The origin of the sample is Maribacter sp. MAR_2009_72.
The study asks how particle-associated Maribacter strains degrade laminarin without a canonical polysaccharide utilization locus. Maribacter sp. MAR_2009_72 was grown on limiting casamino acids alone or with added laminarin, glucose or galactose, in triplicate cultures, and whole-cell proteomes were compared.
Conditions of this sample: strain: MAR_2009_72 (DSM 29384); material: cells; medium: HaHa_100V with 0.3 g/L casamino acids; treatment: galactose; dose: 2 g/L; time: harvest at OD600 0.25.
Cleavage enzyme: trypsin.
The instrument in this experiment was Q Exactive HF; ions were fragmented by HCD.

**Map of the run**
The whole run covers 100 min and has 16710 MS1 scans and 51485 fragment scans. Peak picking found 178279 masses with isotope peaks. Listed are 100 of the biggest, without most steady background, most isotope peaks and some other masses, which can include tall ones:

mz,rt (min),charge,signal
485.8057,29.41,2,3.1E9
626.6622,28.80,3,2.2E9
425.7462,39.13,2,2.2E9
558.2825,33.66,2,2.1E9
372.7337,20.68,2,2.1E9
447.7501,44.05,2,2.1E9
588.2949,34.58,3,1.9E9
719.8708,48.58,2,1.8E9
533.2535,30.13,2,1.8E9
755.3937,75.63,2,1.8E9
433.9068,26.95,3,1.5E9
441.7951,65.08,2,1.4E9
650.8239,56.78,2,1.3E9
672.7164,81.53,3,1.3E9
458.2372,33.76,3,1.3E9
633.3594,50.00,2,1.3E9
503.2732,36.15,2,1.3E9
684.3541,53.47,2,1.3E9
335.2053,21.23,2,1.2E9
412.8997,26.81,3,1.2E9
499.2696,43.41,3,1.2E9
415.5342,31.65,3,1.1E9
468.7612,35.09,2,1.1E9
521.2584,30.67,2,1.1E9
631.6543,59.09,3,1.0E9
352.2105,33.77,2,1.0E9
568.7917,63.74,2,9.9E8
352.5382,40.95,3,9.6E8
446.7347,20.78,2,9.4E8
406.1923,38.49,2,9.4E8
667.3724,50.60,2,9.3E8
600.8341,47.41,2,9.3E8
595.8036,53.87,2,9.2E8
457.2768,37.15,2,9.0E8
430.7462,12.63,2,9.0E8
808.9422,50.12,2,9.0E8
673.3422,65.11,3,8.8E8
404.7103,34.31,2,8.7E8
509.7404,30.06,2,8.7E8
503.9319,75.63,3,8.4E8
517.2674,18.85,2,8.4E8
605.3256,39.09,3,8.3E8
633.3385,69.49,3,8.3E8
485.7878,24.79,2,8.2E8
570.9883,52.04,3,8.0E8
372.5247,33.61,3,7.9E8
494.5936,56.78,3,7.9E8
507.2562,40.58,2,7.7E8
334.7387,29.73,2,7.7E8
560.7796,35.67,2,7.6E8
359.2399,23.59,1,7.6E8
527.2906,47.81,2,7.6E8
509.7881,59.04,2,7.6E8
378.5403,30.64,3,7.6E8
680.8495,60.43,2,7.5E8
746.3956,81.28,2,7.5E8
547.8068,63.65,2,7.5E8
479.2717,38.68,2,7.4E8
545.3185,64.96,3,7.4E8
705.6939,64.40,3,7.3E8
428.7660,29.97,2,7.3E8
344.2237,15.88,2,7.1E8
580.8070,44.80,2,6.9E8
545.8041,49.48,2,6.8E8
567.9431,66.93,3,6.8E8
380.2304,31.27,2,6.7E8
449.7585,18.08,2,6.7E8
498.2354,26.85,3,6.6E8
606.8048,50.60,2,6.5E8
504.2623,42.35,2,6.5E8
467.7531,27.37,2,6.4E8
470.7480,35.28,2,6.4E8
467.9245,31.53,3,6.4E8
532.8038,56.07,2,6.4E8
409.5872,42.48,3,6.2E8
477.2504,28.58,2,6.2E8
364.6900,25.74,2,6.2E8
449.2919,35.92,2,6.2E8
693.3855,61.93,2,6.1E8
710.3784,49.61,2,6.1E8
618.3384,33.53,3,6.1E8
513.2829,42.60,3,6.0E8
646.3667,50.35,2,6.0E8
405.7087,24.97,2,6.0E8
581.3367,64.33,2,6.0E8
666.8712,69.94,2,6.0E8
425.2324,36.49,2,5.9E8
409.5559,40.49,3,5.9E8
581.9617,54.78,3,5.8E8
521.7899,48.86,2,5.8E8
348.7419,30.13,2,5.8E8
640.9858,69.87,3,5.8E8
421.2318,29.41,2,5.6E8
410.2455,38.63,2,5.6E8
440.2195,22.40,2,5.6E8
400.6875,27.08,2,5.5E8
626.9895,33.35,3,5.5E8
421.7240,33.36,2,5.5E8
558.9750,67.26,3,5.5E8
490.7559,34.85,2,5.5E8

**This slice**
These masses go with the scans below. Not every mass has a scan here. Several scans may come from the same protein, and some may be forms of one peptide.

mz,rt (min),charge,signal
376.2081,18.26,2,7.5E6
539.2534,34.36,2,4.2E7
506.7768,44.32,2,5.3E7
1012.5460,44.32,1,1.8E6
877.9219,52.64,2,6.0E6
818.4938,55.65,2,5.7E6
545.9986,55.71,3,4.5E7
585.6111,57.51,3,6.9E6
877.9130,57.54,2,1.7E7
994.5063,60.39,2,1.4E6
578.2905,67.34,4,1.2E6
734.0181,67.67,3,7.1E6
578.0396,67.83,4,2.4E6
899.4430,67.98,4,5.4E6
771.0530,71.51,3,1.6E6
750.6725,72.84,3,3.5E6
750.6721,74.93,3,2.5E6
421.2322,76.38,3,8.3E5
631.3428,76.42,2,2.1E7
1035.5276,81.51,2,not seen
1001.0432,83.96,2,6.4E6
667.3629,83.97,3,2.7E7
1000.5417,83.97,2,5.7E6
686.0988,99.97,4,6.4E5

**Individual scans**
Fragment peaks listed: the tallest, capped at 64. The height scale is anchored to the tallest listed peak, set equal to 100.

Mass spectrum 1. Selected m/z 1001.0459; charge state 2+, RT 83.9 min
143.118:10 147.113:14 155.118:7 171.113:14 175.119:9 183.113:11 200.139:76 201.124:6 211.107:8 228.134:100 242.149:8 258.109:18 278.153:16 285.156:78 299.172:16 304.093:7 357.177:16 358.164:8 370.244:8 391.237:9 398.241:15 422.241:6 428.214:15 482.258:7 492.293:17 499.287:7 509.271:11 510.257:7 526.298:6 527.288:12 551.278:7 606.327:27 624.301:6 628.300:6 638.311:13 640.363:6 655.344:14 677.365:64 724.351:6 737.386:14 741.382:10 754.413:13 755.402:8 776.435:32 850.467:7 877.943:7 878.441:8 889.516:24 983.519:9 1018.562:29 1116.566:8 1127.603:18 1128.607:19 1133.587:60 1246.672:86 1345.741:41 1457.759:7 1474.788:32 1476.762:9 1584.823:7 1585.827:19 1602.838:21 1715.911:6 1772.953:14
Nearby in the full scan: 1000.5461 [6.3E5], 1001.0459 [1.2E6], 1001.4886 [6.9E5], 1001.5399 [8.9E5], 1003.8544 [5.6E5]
Interpretation: NIGLQEVLDELVANTLMK selected as M+1 - 99%
Annotated peaks:
147.113  y1
278.153  y2
391.237  y3
606.327  y5
677.365  y6
776.435  y7
889.516  y8
1018.562  y9
1133.587  y10
1246.672  y11
1345.741  y12
1474.788  y13
1602.838  y14
1715.911  y15
1772.953  y16
228.134  b2
285.156  b3
398.241  b4
526.298  b5
655.344  b6
754.413  b7
1116.566  y10-NH3
1457.759  y13-NH3
1584.823  y14-H2O
1585.827  y14-NH3
211.107  b2-NH3
509.271  b5-NH3
638.311  b6-NH3
737.386  b7-NH3
850.467  b8-NH3
200.139  a2
370.244  a4
143.118  IG-CO internal
171.113  IG internal
242.149  LQ internal
258.109  QE internal
299.172  GLQ internal
357.177  QEV internal
358.164  LDE internal
428.214  GLQE internal

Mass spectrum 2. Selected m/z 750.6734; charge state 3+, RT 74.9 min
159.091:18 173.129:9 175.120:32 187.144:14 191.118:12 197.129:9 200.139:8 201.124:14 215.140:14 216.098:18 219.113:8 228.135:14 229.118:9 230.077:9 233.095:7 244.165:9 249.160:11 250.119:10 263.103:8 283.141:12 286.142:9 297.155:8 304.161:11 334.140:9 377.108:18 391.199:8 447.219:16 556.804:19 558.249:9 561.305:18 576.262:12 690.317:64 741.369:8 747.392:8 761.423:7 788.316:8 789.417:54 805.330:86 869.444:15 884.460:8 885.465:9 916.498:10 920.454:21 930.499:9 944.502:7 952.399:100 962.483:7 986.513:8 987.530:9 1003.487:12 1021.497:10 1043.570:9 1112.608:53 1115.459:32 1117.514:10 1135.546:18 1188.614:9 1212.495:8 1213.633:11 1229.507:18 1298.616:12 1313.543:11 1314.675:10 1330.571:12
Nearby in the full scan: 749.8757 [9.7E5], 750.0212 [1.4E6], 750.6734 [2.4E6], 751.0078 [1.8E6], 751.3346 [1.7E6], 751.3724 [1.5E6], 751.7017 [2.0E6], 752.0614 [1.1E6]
Interpretation: KFDAVEVMTNYFDNEE[Methyl]ER - 80%; else KFDAVEVMTNYFDNEEE[Methyl]R - 5%; else something else - 15%
Too few site-determining ions to place the modification firmly.
Annotated peaks under the best match:
175.120  y1
304.161  y2
447.219  y3
576.262  y4
690.317  y5
805.330  y6
952.399  y7
1115.459  y8
1229.507  y9
1330.571  y10
391.199  b3
561.305  b5
789.417  b7
920.454  b8
1021.497  b9
1135.546  b10
1298.616  b11
558.249  y4-H2O
788.316  y6-NH3
1212.495  y9-NH3
1313.543  y10-NH3
1003.487  b9-H2O
761.423  a7
201.124  VE-CO internal
216.098  TN internal
229.118  VE internal
230.077  DN internal
233.095  MT internal
263.103  FD internal
286.142  DAV internal
334.140  FDA internal

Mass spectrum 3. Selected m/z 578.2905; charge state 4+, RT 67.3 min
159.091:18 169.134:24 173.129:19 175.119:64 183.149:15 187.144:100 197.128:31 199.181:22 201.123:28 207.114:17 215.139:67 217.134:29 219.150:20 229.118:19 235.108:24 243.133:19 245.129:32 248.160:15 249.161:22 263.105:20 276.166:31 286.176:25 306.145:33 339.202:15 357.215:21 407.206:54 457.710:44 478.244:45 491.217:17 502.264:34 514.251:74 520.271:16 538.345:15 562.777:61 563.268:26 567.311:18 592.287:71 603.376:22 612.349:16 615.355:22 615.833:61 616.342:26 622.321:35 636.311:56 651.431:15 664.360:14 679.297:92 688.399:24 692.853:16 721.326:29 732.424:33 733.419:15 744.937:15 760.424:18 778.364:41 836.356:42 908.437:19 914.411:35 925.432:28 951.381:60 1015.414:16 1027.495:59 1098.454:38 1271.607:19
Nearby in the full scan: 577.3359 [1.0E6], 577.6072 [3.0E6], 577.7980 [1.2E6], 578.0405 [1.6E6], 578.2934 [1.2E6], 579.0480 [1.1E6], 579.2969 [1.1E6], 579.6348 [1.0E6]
Interpretation: HIRDNYDIPFIFVTSNSDR selected as M+1 - 99%
Annotated peaks:
175.119  y1
491.217  y4
679.297  y6
778.364  y7
925.432  y8
914.411  b7
457.710  b7 2+
1027.495  b8
514.251  b8 2+
562.777  b9 2+
1271.607  b10
692.853  b11 2+

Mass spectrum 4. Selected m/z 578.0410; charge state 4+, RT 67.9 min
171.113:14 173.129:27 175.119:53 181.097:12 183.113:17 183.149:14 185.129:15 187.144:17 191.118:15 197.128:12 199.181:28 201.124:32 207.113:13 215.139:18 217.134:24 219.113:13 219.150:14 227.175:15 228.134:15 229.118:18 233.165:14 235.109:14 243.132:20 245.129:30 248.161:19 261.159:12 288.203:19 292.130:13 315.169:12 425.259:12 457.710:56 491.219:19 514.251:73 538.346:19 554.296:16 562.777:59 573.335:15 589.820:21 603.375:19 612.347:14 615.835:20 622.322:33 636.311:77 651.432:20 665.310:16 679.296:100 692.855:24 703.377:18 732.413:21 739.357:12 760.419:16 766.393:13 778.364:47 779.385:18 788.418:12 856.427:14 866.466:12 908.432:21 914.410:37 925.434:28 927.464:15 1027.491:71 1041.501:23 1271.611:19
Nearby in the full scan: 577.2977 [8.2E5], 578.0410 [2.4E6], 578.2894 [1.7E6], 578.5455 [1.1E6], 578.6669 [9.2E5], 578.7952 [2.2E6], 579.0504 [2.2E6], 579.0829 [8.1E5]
Interpretation: HIRDNYDIPFIFVTSNSDR - 99%
Annotated peaks:
175.119  y1
491.219  y4
679.296  y6
778.364  y7
925.434  y8
636.311  b5
914.410  b7
457.710  b7 2+
1027.491  b8
514.251  b8 2+
562.777  b9 2+
1271.611  b10
692.855  b11 2+
766.393  b12 2+
173.129  VT-CO internal
183.113  VT-H2O internal
201.124  VT internal
217.134  PF-CO internal
229.118  DI internal
233.165  FI-CO internal
245.129  PF internal
261.159  FI internal

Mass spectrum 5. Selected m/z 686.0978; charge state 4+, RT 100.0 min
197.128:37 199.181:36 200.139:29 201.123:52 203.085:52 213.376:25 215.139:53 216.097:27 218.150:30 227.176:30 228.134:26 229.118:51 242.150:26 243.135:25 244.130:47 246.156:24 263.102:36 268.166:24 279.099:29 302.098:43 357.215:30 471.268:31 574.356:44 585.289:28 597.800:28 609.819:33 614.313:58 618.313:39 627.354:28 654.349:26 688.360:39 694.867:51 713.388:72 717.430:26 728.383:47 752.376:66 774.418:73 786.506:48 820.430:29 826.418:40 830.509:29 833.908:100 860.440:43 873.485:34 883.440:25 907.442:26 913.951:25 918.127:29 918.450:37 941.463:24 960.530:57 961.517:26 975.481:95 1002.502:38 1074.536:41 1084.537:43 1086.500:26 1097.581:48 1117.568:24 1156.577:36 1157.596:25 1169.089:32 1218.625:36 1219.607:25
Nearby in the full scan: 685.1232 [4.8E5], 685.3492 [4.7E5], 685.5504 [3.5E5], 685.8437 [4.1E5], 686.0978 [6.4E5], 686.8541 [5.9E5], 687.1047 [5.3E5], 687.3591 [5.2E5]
Interpretation: KDLQEVFDVYDAVTEKIEVENEK selected as M+1 - 99%
Annotated peaks:
618.313  y5
1117.568  y9
1218.625  y10
609.819  y10 2+
694.867  y12 2+
752.376  y13 2+
833.908  y14 2+
883.440  y15 2+
244.130  b2
357.215  b3
243.135  b4 2+
614.313  b5
713.388  b6
860.440  b7
975.481  b8
1074.536  b9
1219.607  b10-H2O

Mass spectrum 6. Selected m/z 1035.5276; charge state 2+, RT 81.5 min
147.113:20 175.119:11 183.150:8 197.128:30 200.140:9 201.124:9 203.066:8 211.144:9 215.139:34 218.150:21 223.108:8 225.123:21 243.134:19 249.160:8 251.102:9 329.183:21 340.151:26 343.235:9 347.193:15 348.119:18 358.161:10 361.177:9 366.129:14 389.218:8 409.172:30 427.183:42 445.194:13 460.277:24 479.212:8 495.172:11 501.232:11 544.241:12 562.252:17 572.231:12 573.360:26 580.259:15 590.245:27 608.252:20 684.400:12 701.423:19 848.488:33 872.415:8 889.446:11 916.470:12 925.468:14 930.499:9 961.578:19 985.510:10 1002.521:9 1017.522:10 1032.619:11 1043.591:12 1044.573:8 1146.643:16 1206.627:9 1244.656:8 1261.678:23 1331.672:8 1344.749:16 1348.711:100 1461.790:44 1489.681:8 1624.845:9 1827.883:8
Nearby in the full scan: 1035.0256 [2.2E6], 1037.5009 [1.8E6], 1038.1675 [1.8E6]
Interpretation: EIDSYISDNALFQLLEAK selected as M+1 - 99%
Annotated peaks:
147.113  y1
218.150  y2
347.193  y3
460.277  y4
573.360  y5
701.423  y6
848.488  y7
961.578  y8
1146.643  y10
1261.678  y11
1348.711  y12
1461.790  y13
1624.845  y14
243.134  b2
358.161  b3
445.194  b4
608.252  b5
200.140  y2-H2O
201.124  y2-NH3
329.183  y3-H2O
1244.656  y11-NH3
225.123  b2-H2O
340.151  b3-H2O
427.183  b4-H2O
590.245  b5-H2O
215.139  a2
580.259  a5
203.066  DS internal
223.108  SY-CO internal
251.102  SY internal
348.119  DSY-H2O internal
366.129  DSY internal
389.218  LFQ internal
479.212  IDSY internal

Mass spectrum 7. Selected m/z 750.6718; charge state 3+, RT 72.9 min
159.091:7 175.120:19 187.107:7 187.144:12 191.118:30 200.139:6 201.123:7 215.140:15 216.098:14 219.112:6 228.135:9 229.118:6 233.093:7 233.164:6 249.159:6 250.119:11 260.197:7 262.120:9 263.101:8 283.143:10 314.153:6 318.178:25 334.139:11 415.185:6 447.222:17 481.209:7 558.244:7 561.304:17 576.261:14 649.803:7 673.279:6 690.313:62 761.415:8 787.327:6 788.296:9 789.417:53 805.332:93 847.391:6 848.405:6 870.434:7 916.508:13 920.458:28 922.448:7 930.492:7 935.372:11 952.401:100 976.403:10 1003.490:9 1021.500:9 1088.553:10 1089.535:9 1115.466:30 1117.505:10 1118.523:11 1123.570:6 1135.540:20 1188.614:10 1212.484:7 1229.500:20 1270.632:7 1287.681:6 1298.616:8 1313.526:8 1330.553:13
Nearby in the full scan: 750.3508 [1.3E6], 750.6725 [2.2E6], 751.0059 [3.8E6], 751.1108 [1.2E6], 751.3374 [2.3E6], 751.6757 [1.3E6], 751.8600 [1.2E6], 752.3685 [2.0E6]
Interpretation: KFDAVEVMTNYFDNEEE[Methyl]R - 85%; else something else - 15%
Annotated peaks:
175.120  y1
318.178  y2
447.222  y3
576.261  y4
690.313  y5
805.332  y6
952.401  y7
1115.466  y8
558.244  y8 2+
1229.500  y9
1330.553  y10
561.304  b5
789.417  b7
920.458  b8
1021.500  b9
1135.540  b10
1298.616  b11
649.803  b11 2+
673.279  y5-NH3
787.327  y6-H2O
788.296  y6-NH3
935.372  y7-NH3
1212.484  y9-NH3
1313.526  y10-NH3
1003.490  b9-H2O
1118.523  b10-NH3
761.415  a7
201.123  VE-CO internal
216.098  TN internal
229.118  VE internal
263.101  FD internal
334.139  FDA internal
415.185  DAVE internal

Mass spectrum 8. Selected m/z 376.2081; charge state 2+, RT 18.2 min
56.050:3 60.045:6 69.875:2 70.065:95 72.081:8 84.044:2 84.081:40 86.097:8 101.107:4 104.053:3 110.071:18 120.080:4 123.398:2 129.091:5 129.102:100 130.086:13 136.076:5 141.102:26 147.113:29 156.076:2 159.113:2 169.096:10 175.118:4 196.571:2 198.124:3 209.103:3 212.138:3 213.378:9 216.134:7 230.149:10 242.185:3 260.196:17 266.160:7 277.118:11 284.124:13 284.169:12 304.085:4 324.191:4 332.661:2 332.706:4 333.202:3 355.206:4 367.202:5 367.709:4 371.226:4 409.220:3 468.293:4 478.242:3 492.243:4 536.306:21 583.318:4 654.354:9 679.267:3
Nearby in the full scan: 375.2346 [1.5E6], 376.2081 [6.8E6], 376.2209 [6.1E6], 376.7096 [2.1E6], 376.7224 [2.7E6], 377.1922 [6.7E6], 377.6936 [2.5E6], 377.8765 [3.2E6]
Interpretation: PADLAHK - 99%
Annotated peaks:
147.113  y1
284.169  y2
355.206  y3
468.293  y4
583.318  y5
654.354  y6
169.096  b2
284.124  b3
129.102  y1-H2O
130.086  y1-NH3
266.160  y2-H2O
141.102  a2
367.202  prec-H2O 2+
209.103  AH internal
70.065  immonium P
84.081  immonium K-NH3
86.097  immonium L/I
101.107  immonium K
110.071  immonium H

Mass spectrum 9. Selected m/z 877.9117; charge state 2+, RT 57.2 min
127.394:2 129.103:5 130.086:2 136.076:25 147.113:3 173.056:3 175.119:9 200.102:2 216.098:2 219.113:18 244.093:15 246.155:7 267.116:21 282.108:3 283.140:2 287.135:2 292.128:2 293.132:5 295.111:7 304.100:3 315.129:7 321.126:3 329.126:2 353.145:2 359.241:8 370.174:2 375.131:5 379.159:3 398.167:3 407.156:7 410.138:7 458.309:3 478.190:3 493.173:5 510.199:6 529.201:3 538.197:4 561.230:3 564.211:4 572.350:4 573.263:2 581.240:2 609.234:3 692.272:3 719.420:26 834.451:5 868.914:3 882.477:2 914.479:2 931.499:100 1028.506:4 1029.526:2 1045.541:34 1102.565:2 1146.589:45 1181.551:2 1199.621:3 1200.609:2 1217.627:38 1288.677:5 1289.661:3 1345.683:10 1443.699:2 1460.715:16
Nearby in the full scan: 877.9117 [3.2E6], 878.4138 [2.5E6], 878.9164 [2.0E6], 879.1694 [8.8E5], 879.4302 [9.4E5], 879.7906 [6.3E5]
Interpretation: YMN[Deamidated]GAATNPDFNVLAR - 99%
Annotated peaks:
175.119  y1
246.155  y2
359.241  y3
458.309  y4
572.350  y5
719.420  y6
834.451  y7
931.499  y8
1045.541  y9
1146.589  y10
1217.627  y11
1288.677  y12
1345.683  y13
1460.715  y14
295.111  b2
410.138  b3
538.197  b5
609.234  b6
914.479  y8-NH3
1028.506  y9-NH3
1199.621  y11-H2O
1200.609  y11-NH3
1443.699  y14-NH3
692.272  b7-H2O
267.116  a2
510.199  a5
581.240  a6
868.914  prec-H2O 2+
173.056  N[Deamidated]G internal
200.102  GAA internal
216.098  TN internal
244.093  N[Deamidated]GA internal
287.135  ATN internal
315.129  N[Deamidated]GAA internal
375.131  MN[Deamidated]GA internal
573.263  PDFNV internal
136.076  immonium Y

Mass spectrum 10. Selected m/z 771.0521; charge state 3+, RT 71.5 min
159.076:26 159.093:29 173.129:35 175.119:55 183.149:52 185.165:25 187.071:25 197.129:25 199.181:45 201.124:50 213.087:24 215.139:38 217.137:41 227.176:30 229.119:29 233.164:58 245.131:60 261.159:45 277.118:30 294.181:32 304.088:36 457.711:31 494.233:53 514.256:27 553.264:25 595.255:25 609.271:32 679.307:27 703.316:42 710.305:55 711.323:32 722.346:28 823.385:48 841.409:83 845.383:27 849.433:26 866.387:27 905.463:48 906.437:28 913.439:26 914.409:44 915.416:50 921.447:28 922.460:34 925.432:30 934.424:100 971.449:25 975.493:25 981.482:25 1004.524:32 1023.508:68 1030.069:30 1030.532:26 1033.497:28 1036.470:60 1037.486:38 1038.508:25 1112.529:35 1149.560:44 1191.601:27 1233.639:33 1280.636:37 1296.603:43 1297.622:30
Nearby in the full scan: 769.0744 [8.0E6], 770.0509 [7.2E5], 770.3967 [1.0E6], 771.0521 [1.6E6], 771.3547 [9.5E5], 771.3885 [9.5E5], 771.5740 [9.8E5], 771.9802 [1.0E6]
Interpretation: HIRDNYDIPFIFVTSNSDR selected as M+2 - 80%; else something else - 20%
Annotated peaks:
175.119  y1
679.307  y6
925.432  y8
1038.508  y9
914.409  b7
457.711  b7 2+
514.256  b8 2+
915.416  b7 isotope

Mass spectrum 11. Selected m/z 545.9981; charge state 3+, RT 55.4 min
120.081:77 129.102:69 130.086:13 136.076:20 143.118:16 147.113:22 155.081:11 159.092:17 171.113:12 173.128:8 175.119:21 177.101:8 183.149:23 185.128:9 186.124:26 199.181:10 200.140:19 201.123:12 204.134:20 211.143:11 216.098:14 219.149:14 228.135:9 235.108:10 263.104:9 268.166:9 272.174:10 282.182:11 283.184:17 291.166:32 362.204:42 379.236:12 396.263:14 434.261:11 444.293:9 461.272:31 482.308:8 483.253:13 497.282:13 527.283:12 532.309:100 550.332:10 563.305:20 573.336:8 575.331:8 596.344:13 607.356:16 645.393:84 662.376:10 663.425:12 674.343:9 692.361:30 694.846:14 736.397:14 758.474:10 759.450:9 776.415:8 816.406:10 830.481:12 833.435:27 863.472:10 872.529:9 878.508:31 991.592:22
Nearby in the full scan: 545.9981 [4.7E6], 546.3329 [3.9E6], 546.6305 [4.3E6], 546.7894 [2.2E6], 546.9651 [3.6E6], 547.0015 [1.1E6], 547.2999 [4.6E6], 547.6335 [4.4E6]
Interpretation: GKPIPGITNIIAVASGK - 99%
Annotated peaks:
147.113  y1
204.134  y2
291.166  y3
362.204  y4
461.272  y5
532.309  y6
645.393  y7
758.474  y8
186.124  b2
396.263  b4
550.332  b6
663.425  b7
878.508  b9
991.592  b10
129.102  y1-H2O
130.086  y1-NH3
379.236  b4-NH3
143.118  GI-CO internal
155.081  PG internal
171.113  GI internal
183.149  PI-CO internal
185.128  IA internal
200.140  NI-CO internal
211.143  PI internal
216.098  TN internal
228.135  NI internal
268.166  IPG internal
483.253  PGITN internal
596.344  PGITNI internal
Probable second peptide in the scan: KSLESFLGNVESSLK, charge 3, m/z 546.63; its peaks: y4 434.261, y5 563.305, y6 662.376, b6 692.361, y7 776.415, y8 833.435

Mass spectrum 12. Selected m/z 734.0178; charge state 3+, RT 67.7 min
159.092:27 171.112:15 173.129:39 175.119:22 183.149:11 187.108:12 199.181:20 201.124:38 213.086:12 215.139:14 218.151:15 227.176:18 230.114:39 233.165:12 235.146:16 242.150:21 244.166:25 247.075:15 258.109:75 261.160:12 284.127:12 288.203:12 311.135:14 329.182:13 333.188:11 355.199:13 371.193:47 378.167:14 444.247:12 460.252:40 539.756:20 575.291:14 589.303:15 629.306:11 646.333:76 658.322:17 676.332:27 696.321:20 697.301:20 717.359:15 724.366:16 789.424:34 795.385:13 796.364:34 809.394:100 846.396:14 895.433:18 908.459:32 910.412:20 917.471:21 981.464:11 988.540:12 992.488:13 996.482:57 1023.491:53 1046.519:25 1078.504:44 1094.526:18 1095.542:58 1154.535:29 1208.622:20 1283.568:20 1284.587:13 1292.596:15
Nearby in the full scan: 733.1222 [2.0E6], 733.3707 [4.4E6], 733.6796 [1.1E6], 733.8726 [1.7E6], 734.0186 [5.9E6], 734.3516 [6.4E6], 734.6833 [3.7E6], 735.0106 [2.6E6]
Interpretation: SLKDMTLQEMDVYWNQAK - 99%
Annotated peaks:
218.151  y2
460.252  y4
646.333  y5
809.394  y6
908.459  y7
1023.491  y8
1154.535  y9
1283.568  y10
201.124  b2
444.247  b4
575.291  b5
676.332  b6
789.424  b7
917.471  b8
1046.519  b9
1292.596  b11
696.321  b12 2+
329.182  y3-NH3
629.306  y5-NH3
697.301  y11-H2O 2+
658.322  b6-H2O
173.129  a2
215.139  TL internal
230.114  QE-CO internal
242.150  LQ internal
247.075  DM internal
258.109  QE internal
371.193  LQE internal
378.167  DVY internal
159.092  immonium W

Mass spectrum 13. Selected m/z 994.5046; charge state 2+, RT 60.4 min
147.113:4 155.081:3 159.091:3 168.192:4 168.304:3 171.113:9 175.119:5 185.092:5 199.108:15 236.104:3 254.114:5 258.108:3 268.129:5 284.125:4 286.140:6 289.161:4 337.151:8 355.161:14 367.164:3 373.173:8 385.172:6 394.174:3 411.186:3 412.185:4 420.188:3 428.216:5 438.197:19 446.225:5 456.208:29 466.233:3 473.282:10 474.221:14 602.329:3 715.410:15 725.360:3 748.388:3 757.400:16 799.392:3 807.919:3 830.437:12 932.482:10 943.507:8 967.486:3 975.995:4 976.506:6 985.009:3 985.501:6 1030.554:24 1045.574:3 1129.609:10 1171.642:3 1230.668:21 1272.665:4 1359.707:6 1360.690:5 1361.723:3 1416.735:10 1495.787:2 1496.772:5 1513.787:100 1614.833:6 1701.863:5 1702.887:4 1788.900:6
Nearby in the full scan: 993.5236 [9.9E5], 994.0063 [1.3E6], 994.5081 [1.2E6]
Interpretation: TPSSTPGETVSIDLEALNR selected as M+1 - 99%
Annotated peaks:
175.119  y1
289.161  y2
473.282  y4
602.329  y5
715.410  y6
830.437  y7
1030.554  y9
1230.668  y11
1359.707  y12
1416.735  y13
1513.787  y14
757.400  y14 2+
1614.833  y15
807.919  y15 2+
1701.863  y16
1788.900  y17
199.108  b2
286.140  b3
373.173  b4
474.221  b5
1495.787  y14-H2O
1496.772  y14-NH3
748.388  y14-H2O 2+
268.129  b3-H2O
355.161  b4-H2O
456.208  b5-H2O
171.113  a2
446.225  a5
155.081  PG internal
185.092  PS internal
284.125  PGE internal
385.172  TPGE internal
428.216  EALN internal

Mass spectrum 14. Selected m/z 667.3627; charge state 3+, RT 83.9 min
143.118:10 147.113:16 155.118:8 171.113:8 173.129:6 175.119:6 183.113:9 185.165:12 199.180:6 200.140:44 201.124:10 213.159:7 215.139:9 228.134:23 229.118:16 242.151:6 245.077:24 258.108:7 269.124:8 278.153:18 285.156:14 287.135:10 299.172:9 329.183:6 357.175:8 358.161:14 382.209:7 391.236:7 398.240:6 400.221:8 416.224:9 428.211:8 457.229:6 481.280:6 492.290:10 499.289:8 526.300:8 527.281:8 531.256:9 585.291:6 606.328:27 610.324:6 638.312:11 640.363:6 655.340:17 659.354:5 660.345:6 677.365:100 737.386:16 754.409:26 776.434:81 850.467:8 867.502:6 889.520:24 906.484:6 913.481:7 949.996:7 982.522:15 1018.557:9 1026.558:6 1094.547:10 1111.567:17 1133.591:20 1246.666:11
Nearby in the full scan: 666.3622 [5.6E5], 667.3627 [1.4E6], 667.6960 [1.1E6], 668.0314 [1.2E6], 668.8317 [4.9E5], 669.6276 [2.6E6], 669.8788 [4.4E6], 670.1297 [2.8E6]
Interpretation: NIGLQEVLDELVANTLMK - 99%
Annotated peaks:
147.113  y1
278.153  y2
391.236  y3
492.290  y4
606.328  y5
677.365  y6
776.434  y7
889.520  y8
1018.557  y9
1133.591  y10
1246.666  y11
228.134  b2
285.156  b3
398.240  b4
526.300  b5
655.340  b6
754.409  b7
867.502  b8
982.522  b9
1111.567  b10
659.354  y6-H2O
660.345  y6-NH3
638.312  b6-NH3
737.386  b7-NH3
850.467  b8-NH3
1094.547  b10-NH3
200.140  a2
143.118  IG-CO internal
171.113  IG internal
185.165  VL-CO internal
201.124  EV-CO internal
213.159  VL internal
215.139  TL internal
229.118  EV internal
242.151  LQ internal
245.077  DE internal
258.108  QE internal
269.124  ANT-H2O internal
287.135  ANT internal
299.172  GLQ internal
329.183  NTL internal
357.175  QEV internal
358.161  LDE internal
400.221  ANTL internal
428.211  GLQE internal
457.229  EVLD internal

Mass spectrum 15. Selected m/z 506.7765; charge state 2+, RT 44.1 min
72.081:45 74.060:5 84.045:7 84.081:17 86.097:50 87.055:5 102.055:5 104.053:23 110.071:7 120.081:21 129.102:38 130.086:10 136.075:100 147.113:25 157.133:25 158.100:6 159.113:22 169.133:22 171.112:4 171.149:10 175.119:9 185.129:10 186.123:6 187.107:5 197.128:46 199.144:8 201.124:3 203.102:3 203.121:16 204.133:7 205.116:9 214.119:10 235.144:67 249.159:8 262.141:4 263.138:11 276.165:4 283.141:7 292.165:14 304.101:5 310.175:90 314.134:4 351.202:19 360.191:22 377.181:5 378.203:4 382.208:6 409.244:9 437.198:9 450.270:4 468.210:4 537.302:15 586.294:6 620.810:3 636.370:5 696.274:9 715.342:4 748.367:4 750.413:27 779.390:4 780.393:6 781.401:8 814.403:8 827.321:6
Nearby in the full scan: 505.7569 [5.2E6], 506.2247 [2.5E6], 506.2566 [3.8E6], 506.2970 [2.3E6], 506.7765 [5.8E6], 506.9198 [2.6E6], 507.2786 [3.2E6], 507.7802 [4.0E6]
Interpretation: YVNVSVFGK - 99%
From: Phospholipid/cholesterol/gamma-HCH transport system substrate-binding protein (SAMN05192540_2529, A0A1H4QB76, Maribacter dokdonensis)
Annotated peaks:
147.113  y1
204.133  y2
351.202  y3
450.270  y4
537.302  y5
636.370  y6
750.413  y7
263.138  b2
377.181  b3
129.102  y1-H2O
130.086  y1-NH3
186.123  y2-H2O
187.107  y2-NH3
310.175  y6-NH3 2+
235.144  a2
214.119  VN internal
72.081  immonium V
84.081  immonium K-NH3
87.055  immonium N
120.081  immonium F
136.075  immonium Y

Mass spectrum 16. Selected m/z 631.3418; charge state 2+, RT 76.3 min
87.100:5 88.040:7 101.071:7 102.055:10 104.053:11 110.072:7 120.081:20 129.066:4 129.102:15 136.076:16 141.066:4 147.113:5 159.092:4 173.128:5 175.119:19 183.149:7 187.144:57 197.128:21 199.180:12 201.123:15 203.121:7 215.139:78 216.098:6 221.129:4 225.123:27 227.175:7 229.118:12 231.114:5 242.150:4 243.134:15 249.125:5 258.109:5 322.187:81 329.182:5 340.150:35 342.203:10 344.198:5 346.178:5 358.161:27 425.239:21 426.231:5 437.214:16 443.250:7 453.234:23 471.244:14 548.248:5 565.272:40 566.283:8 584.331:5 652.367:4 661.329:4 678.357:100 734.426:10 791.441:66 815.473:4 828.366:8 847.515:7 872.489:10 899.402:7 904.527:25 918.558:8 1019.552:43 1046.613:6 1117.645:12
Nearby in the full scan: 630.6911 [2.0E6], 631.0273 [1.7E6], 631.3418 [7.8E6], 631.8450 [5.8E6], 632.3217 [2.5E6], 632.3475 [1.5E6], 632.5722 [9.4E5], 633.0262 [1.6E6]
Interpretation: ELDLLLQDFR - 99%
From: Phospholipid/cholesterol/gamma-HCH transport system substrate-binding protein (SAMN05192540_2529, A0A1H4QB76, Maribacter dokdonensis)
Annotated peaks:
175.119  y1
322.187  y2
437.214  y3
565.272  y4
678.357  y5
791.441  y6
904.527  y7
1019.552  y8
243.134  b2
358.161  b3
471.244  b4
584.331  b5
548.248  y4-NH3
661.329  y5-NH3
225.123  b2-H2O
340.150  b3-H2O
453.234  b4-H2O
102.055  a1
215.139  a2
443.250  a4
199.180  LL-CO internal
201.123  LD-CO internal
227.175  LL internal
229.118  LD internal
242.150  LQ internal
342.203  LDL internal
88.040  immonium D
101.071  immonium Q
120.081  immonium F

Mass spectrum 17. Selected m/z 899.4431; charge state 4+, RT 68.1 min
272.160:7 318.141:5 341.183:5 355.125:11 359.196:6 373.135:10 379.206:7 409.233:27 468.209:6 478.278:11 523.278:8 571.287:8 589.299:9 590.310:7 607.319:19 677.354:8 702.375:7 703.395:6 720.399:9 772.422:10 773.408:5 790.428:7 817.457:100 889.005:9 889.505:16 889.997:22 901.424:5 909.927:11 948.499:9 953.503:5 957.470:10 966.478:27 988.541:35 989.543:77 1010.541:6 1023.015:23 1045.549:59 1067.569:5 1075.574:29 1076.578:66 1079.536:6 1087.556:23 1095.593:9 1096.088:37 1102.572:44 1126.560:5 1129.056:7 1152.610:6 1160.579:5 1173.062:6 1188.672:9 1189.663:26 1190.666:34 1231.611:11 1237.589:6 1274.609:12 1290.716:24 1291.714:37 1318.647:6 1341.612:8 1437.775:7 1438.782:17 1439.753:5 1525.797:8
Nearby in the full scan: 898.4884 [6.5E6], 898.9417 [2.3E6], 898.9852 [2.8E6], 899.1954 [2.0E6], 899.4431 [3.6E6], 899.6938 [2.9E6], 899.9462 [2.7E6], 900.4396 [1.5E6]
Interpretation: KLPYSTPEYSVEHGETLLETSEGPMPIEVFGR selected as M+2 - 90%
Annotated peaks:
379.206  y3
478.278  y4
607.319  y5
720.399  y6
817.457  y7
409.233  y7 2+
948.499  y8
1045.549  y9
523.278  y9 2+
1102.572  y10
1231.611  y11
1318.647  y12
1079.536  b9
909.927  b16 2+
966.478  b17 2+
1023.015  b18 2+
1274.609  b23 2+
901.424  b16-NH3 2+
957.470  b17-H2O 2+
1129.056  b20-H2O 2+
1173.062  b21-NH3 2+
1237.589  b22-NH3 2+

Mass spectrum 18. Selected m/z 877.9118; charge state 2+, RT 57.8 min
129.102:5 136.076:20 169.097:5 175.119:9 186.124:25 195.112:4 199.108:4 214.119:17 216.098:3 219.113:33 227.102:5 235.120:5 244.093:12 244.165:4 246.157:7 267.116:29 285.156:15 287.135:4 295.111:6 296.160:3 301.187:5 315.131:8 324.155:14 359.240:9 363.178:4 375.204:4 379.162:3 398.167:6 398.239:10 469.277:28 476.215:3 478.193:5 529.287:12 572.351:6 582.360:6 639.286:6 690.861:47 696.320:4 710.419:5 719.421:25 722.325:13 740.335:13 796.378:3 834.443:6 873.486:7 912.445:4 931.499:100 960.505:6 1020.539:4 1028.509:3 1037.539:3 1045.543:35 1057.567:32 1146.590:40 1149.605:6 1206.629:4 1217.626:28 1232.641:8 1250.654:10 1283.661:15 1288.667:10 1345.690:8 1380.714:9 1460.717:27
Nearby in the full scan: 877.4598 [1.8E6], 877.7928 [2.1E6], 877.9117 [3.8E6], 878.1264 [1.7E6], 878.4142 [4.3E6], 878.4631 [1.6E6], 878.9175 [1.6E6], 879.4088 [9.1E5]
Same precursor as scan 9. Shared peaks include that scan's y7, y8, y9, y10, y11, y12, y13 and y14.
Interpretation: YMN[Deamidated]GAATNPDFNVLAR - 99%
Annotated peaks:
175.119  y1
246.157  y2
359.240  y3
572.351  y5
719.421  y6
834.443  y7
931.499  y8
1045.543  y9
1146.590  y10
1217.626  y11
1288.667  y12
1345.690  y13
1460.717  y14
796.378  y15 2+
295.111  b2
1028.509  y9-NH3
267.116  a2
186.124  NV-CO internal
214.119  NV internal
216.098  TN internal
244.093  N[Deamidated]GA internal
287.135  ATN internal
315.131  N[Deamidated]GAA internal
398.239  NVLA internal
476.215  DFNV internal
136.076  immonium Y

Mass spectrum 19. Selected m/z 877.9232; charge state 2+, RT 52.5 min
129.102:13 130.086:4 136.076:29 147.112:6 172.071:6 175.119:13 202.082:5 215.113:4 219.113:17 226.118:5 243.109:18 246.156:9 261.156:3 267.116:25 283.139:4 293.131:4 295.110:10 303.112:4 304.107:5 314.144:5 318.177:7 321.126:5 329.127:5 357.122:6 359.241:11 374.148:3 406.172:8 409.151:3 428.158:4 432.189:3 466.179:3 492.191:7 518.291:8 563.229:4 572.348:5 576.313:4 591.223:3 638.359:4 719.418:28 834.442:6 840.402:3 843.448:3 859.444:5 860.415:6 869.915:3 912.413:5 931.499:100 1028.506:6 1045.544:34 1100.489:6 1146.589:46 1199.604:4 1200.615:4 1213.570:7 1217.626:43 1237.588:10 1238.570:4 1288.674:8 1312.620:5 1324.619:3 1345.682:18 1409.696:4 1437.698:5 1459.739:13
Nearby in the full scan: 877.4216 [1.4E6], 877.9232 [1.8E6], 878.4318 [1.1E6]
Interpretation: YMNGAATNPDFNVLAR selected as M+1 - 99%
Annotated peaks:
175.119  y1
246.156  y2
359.241  y3
572.348  y5
719.418  y6
834.442  y7
931.499  y8
1045.544  y9
1146.589  y10
1217.626  y11
1288.674  y12
1345.682  y13
1459.739  y14
295.110  b2
409.151  b3
466.179  b4
1028.506  y9-NH3
1199.604  y11-H2O
1200.615  y11-NH3
591.223  b6-NH3
267.116  a2
172.071  NG internal
243.109  NGA internal
303.112  MNG internal
314.144  NGAA internal
374.148  MNGA internal
136.076  immonium Y

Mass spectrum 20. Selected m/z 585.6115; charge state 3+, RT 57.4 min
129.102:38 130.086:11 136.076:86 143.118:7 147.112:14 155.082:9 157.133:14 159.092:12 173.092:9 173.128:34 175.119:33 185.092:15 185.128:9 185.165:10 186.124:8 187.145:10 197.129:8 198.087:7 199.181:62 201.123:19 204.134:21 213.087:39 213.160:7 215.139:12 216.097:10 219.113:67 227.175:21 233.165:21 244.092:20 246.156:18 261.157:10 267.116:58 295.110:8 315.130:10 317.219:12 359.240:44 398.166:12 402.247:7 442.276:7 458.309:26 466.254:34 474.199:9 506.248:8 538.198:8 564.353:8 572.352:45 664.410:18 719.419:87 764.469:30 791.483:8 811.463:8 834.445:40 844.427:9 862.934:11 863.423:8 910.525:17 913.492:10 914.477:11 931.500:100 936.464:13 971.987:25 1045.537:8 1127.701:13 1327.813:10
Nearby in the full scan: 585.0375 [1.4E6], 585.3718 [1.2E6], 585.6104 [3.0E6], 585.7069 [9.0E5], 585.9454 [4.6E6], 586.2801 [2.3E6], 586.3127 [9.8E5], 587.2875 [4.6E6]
The same neutral mass as scan 18, at another charge and at about the same time. Recurring here: scan 18's y1, y2, y3, y5, y6, y7, y8 and y9.
Interpretation: YMN[Deamidated]GAATNPDFNVLAR - 95%
Annotated peaks:
175.119  y1
246.156  y2
359.240  y3
458.309  y4
572.352  y5
719.419  y6
834.445  y7
931.500  y8
466.254  y8 2+
1045.537  y9
295.110  b2
538.198  b5
913.492  y8-H2O
914.477  y8-NH3
267.116  a2
155.082  AT-H2O internal
157.133  LA-CO internal
173.092  AT internal
185.092  PD-CO internal
185.128  LA internal
185.165  VL-CO internal
198.087  TN-H2O internal
213.087  PD internal
213.160  VL internal
216.097  TN internal
244.092  N[Deamidated]GA internal
315.130  N[Deamidated]GAA internal
474.199  NPDF internal
136.076  immonium Y

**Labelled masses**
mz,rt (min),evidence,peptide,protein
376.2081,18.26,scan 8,PADLAHK,-
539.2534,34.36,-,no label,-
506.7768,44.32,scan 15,YVNVSVFGK,Phospholipid/cholesterol/gamma-HCH transport system substrate-binding protein (A0A1H4QB76)
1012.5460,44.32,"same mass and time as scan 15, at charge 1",YVNVSVFGK,Phospholipid/cholesterol/gamma-HCH transport system substrate-binding protein (A0A1H4QB76)
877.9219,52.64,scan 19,YMNGAATNPDFNVLAR selected as M+1,-
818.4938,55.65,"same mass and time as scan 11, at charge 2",GKPIPGITNIIAVASGK,-
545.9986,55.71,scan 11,GKPIPGITNIIAVASGK,-
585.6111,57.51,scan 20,YMN[Deamidated]GAATNPDFNVLAR,-
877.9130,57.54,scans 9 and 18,YMN[Deamidated]GAATNPDFNVLAR,-
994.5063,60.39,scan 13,TPSSTPGETVSIDLEALNR selected as M+1,-
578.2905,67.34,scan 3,HIRDNYDIPFIFVTSNSDR selected as M+1,-
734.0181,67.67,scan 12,SLKDMTLQEMDVYWNQAK,-
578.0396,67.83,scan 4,HIRDNYDIPFIFVTSNSDR,-
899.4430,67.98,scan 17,KLPYSTPEYSVEHGETLLETSEGPMPIEVFGR selected as M+2,-
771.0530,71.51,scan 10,HIRDNYDIPFIFVTSNSDR selected as M+2 (uncertain),-
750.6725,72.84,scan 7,KFDAVEVMTNYFDNEEE[Methyl]R,-
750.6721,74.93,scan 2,KFDAVEVMTNYFDNEE[Methyl]ER (site uncertain),-
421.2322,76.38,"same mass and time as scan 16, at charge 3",ELDLLLQDFR,Phospholipid/cholesterol/gamma-HCH transport system substrate-binding protein (A0A1H4QB76)
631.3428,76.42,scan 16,ELDLLLQDFR,Phospholipid/cholesterol/gamma-HCH transport system substrate-binding protein (A0A1H4QB76)
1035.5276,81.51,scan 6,EIDSYISDNALFQLLEAK selected as M+1,-
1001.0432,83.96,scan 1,NIGLQEVLDELVANTLMK selected as M+1,-
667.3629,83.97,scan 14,NIGLQEVLDELVANTLMK,-
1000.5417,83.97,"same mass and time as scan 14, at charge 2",NIGLQEVLDELVANTLMK,-
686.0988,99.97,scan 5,KDLQEVFDVYDAVTEKIEVENEK selected as M+1,-

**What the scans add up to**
- Scans 15 and 16: 2 peptides of Phospholipid/cholesterol/gamma-HCH transport system substrate-binding protein (SAMN05192540_2529, A0A1H4QB76, Maribacter dokdonensis). These scans cover residues 279-288 and 294-302 of its 321 residues.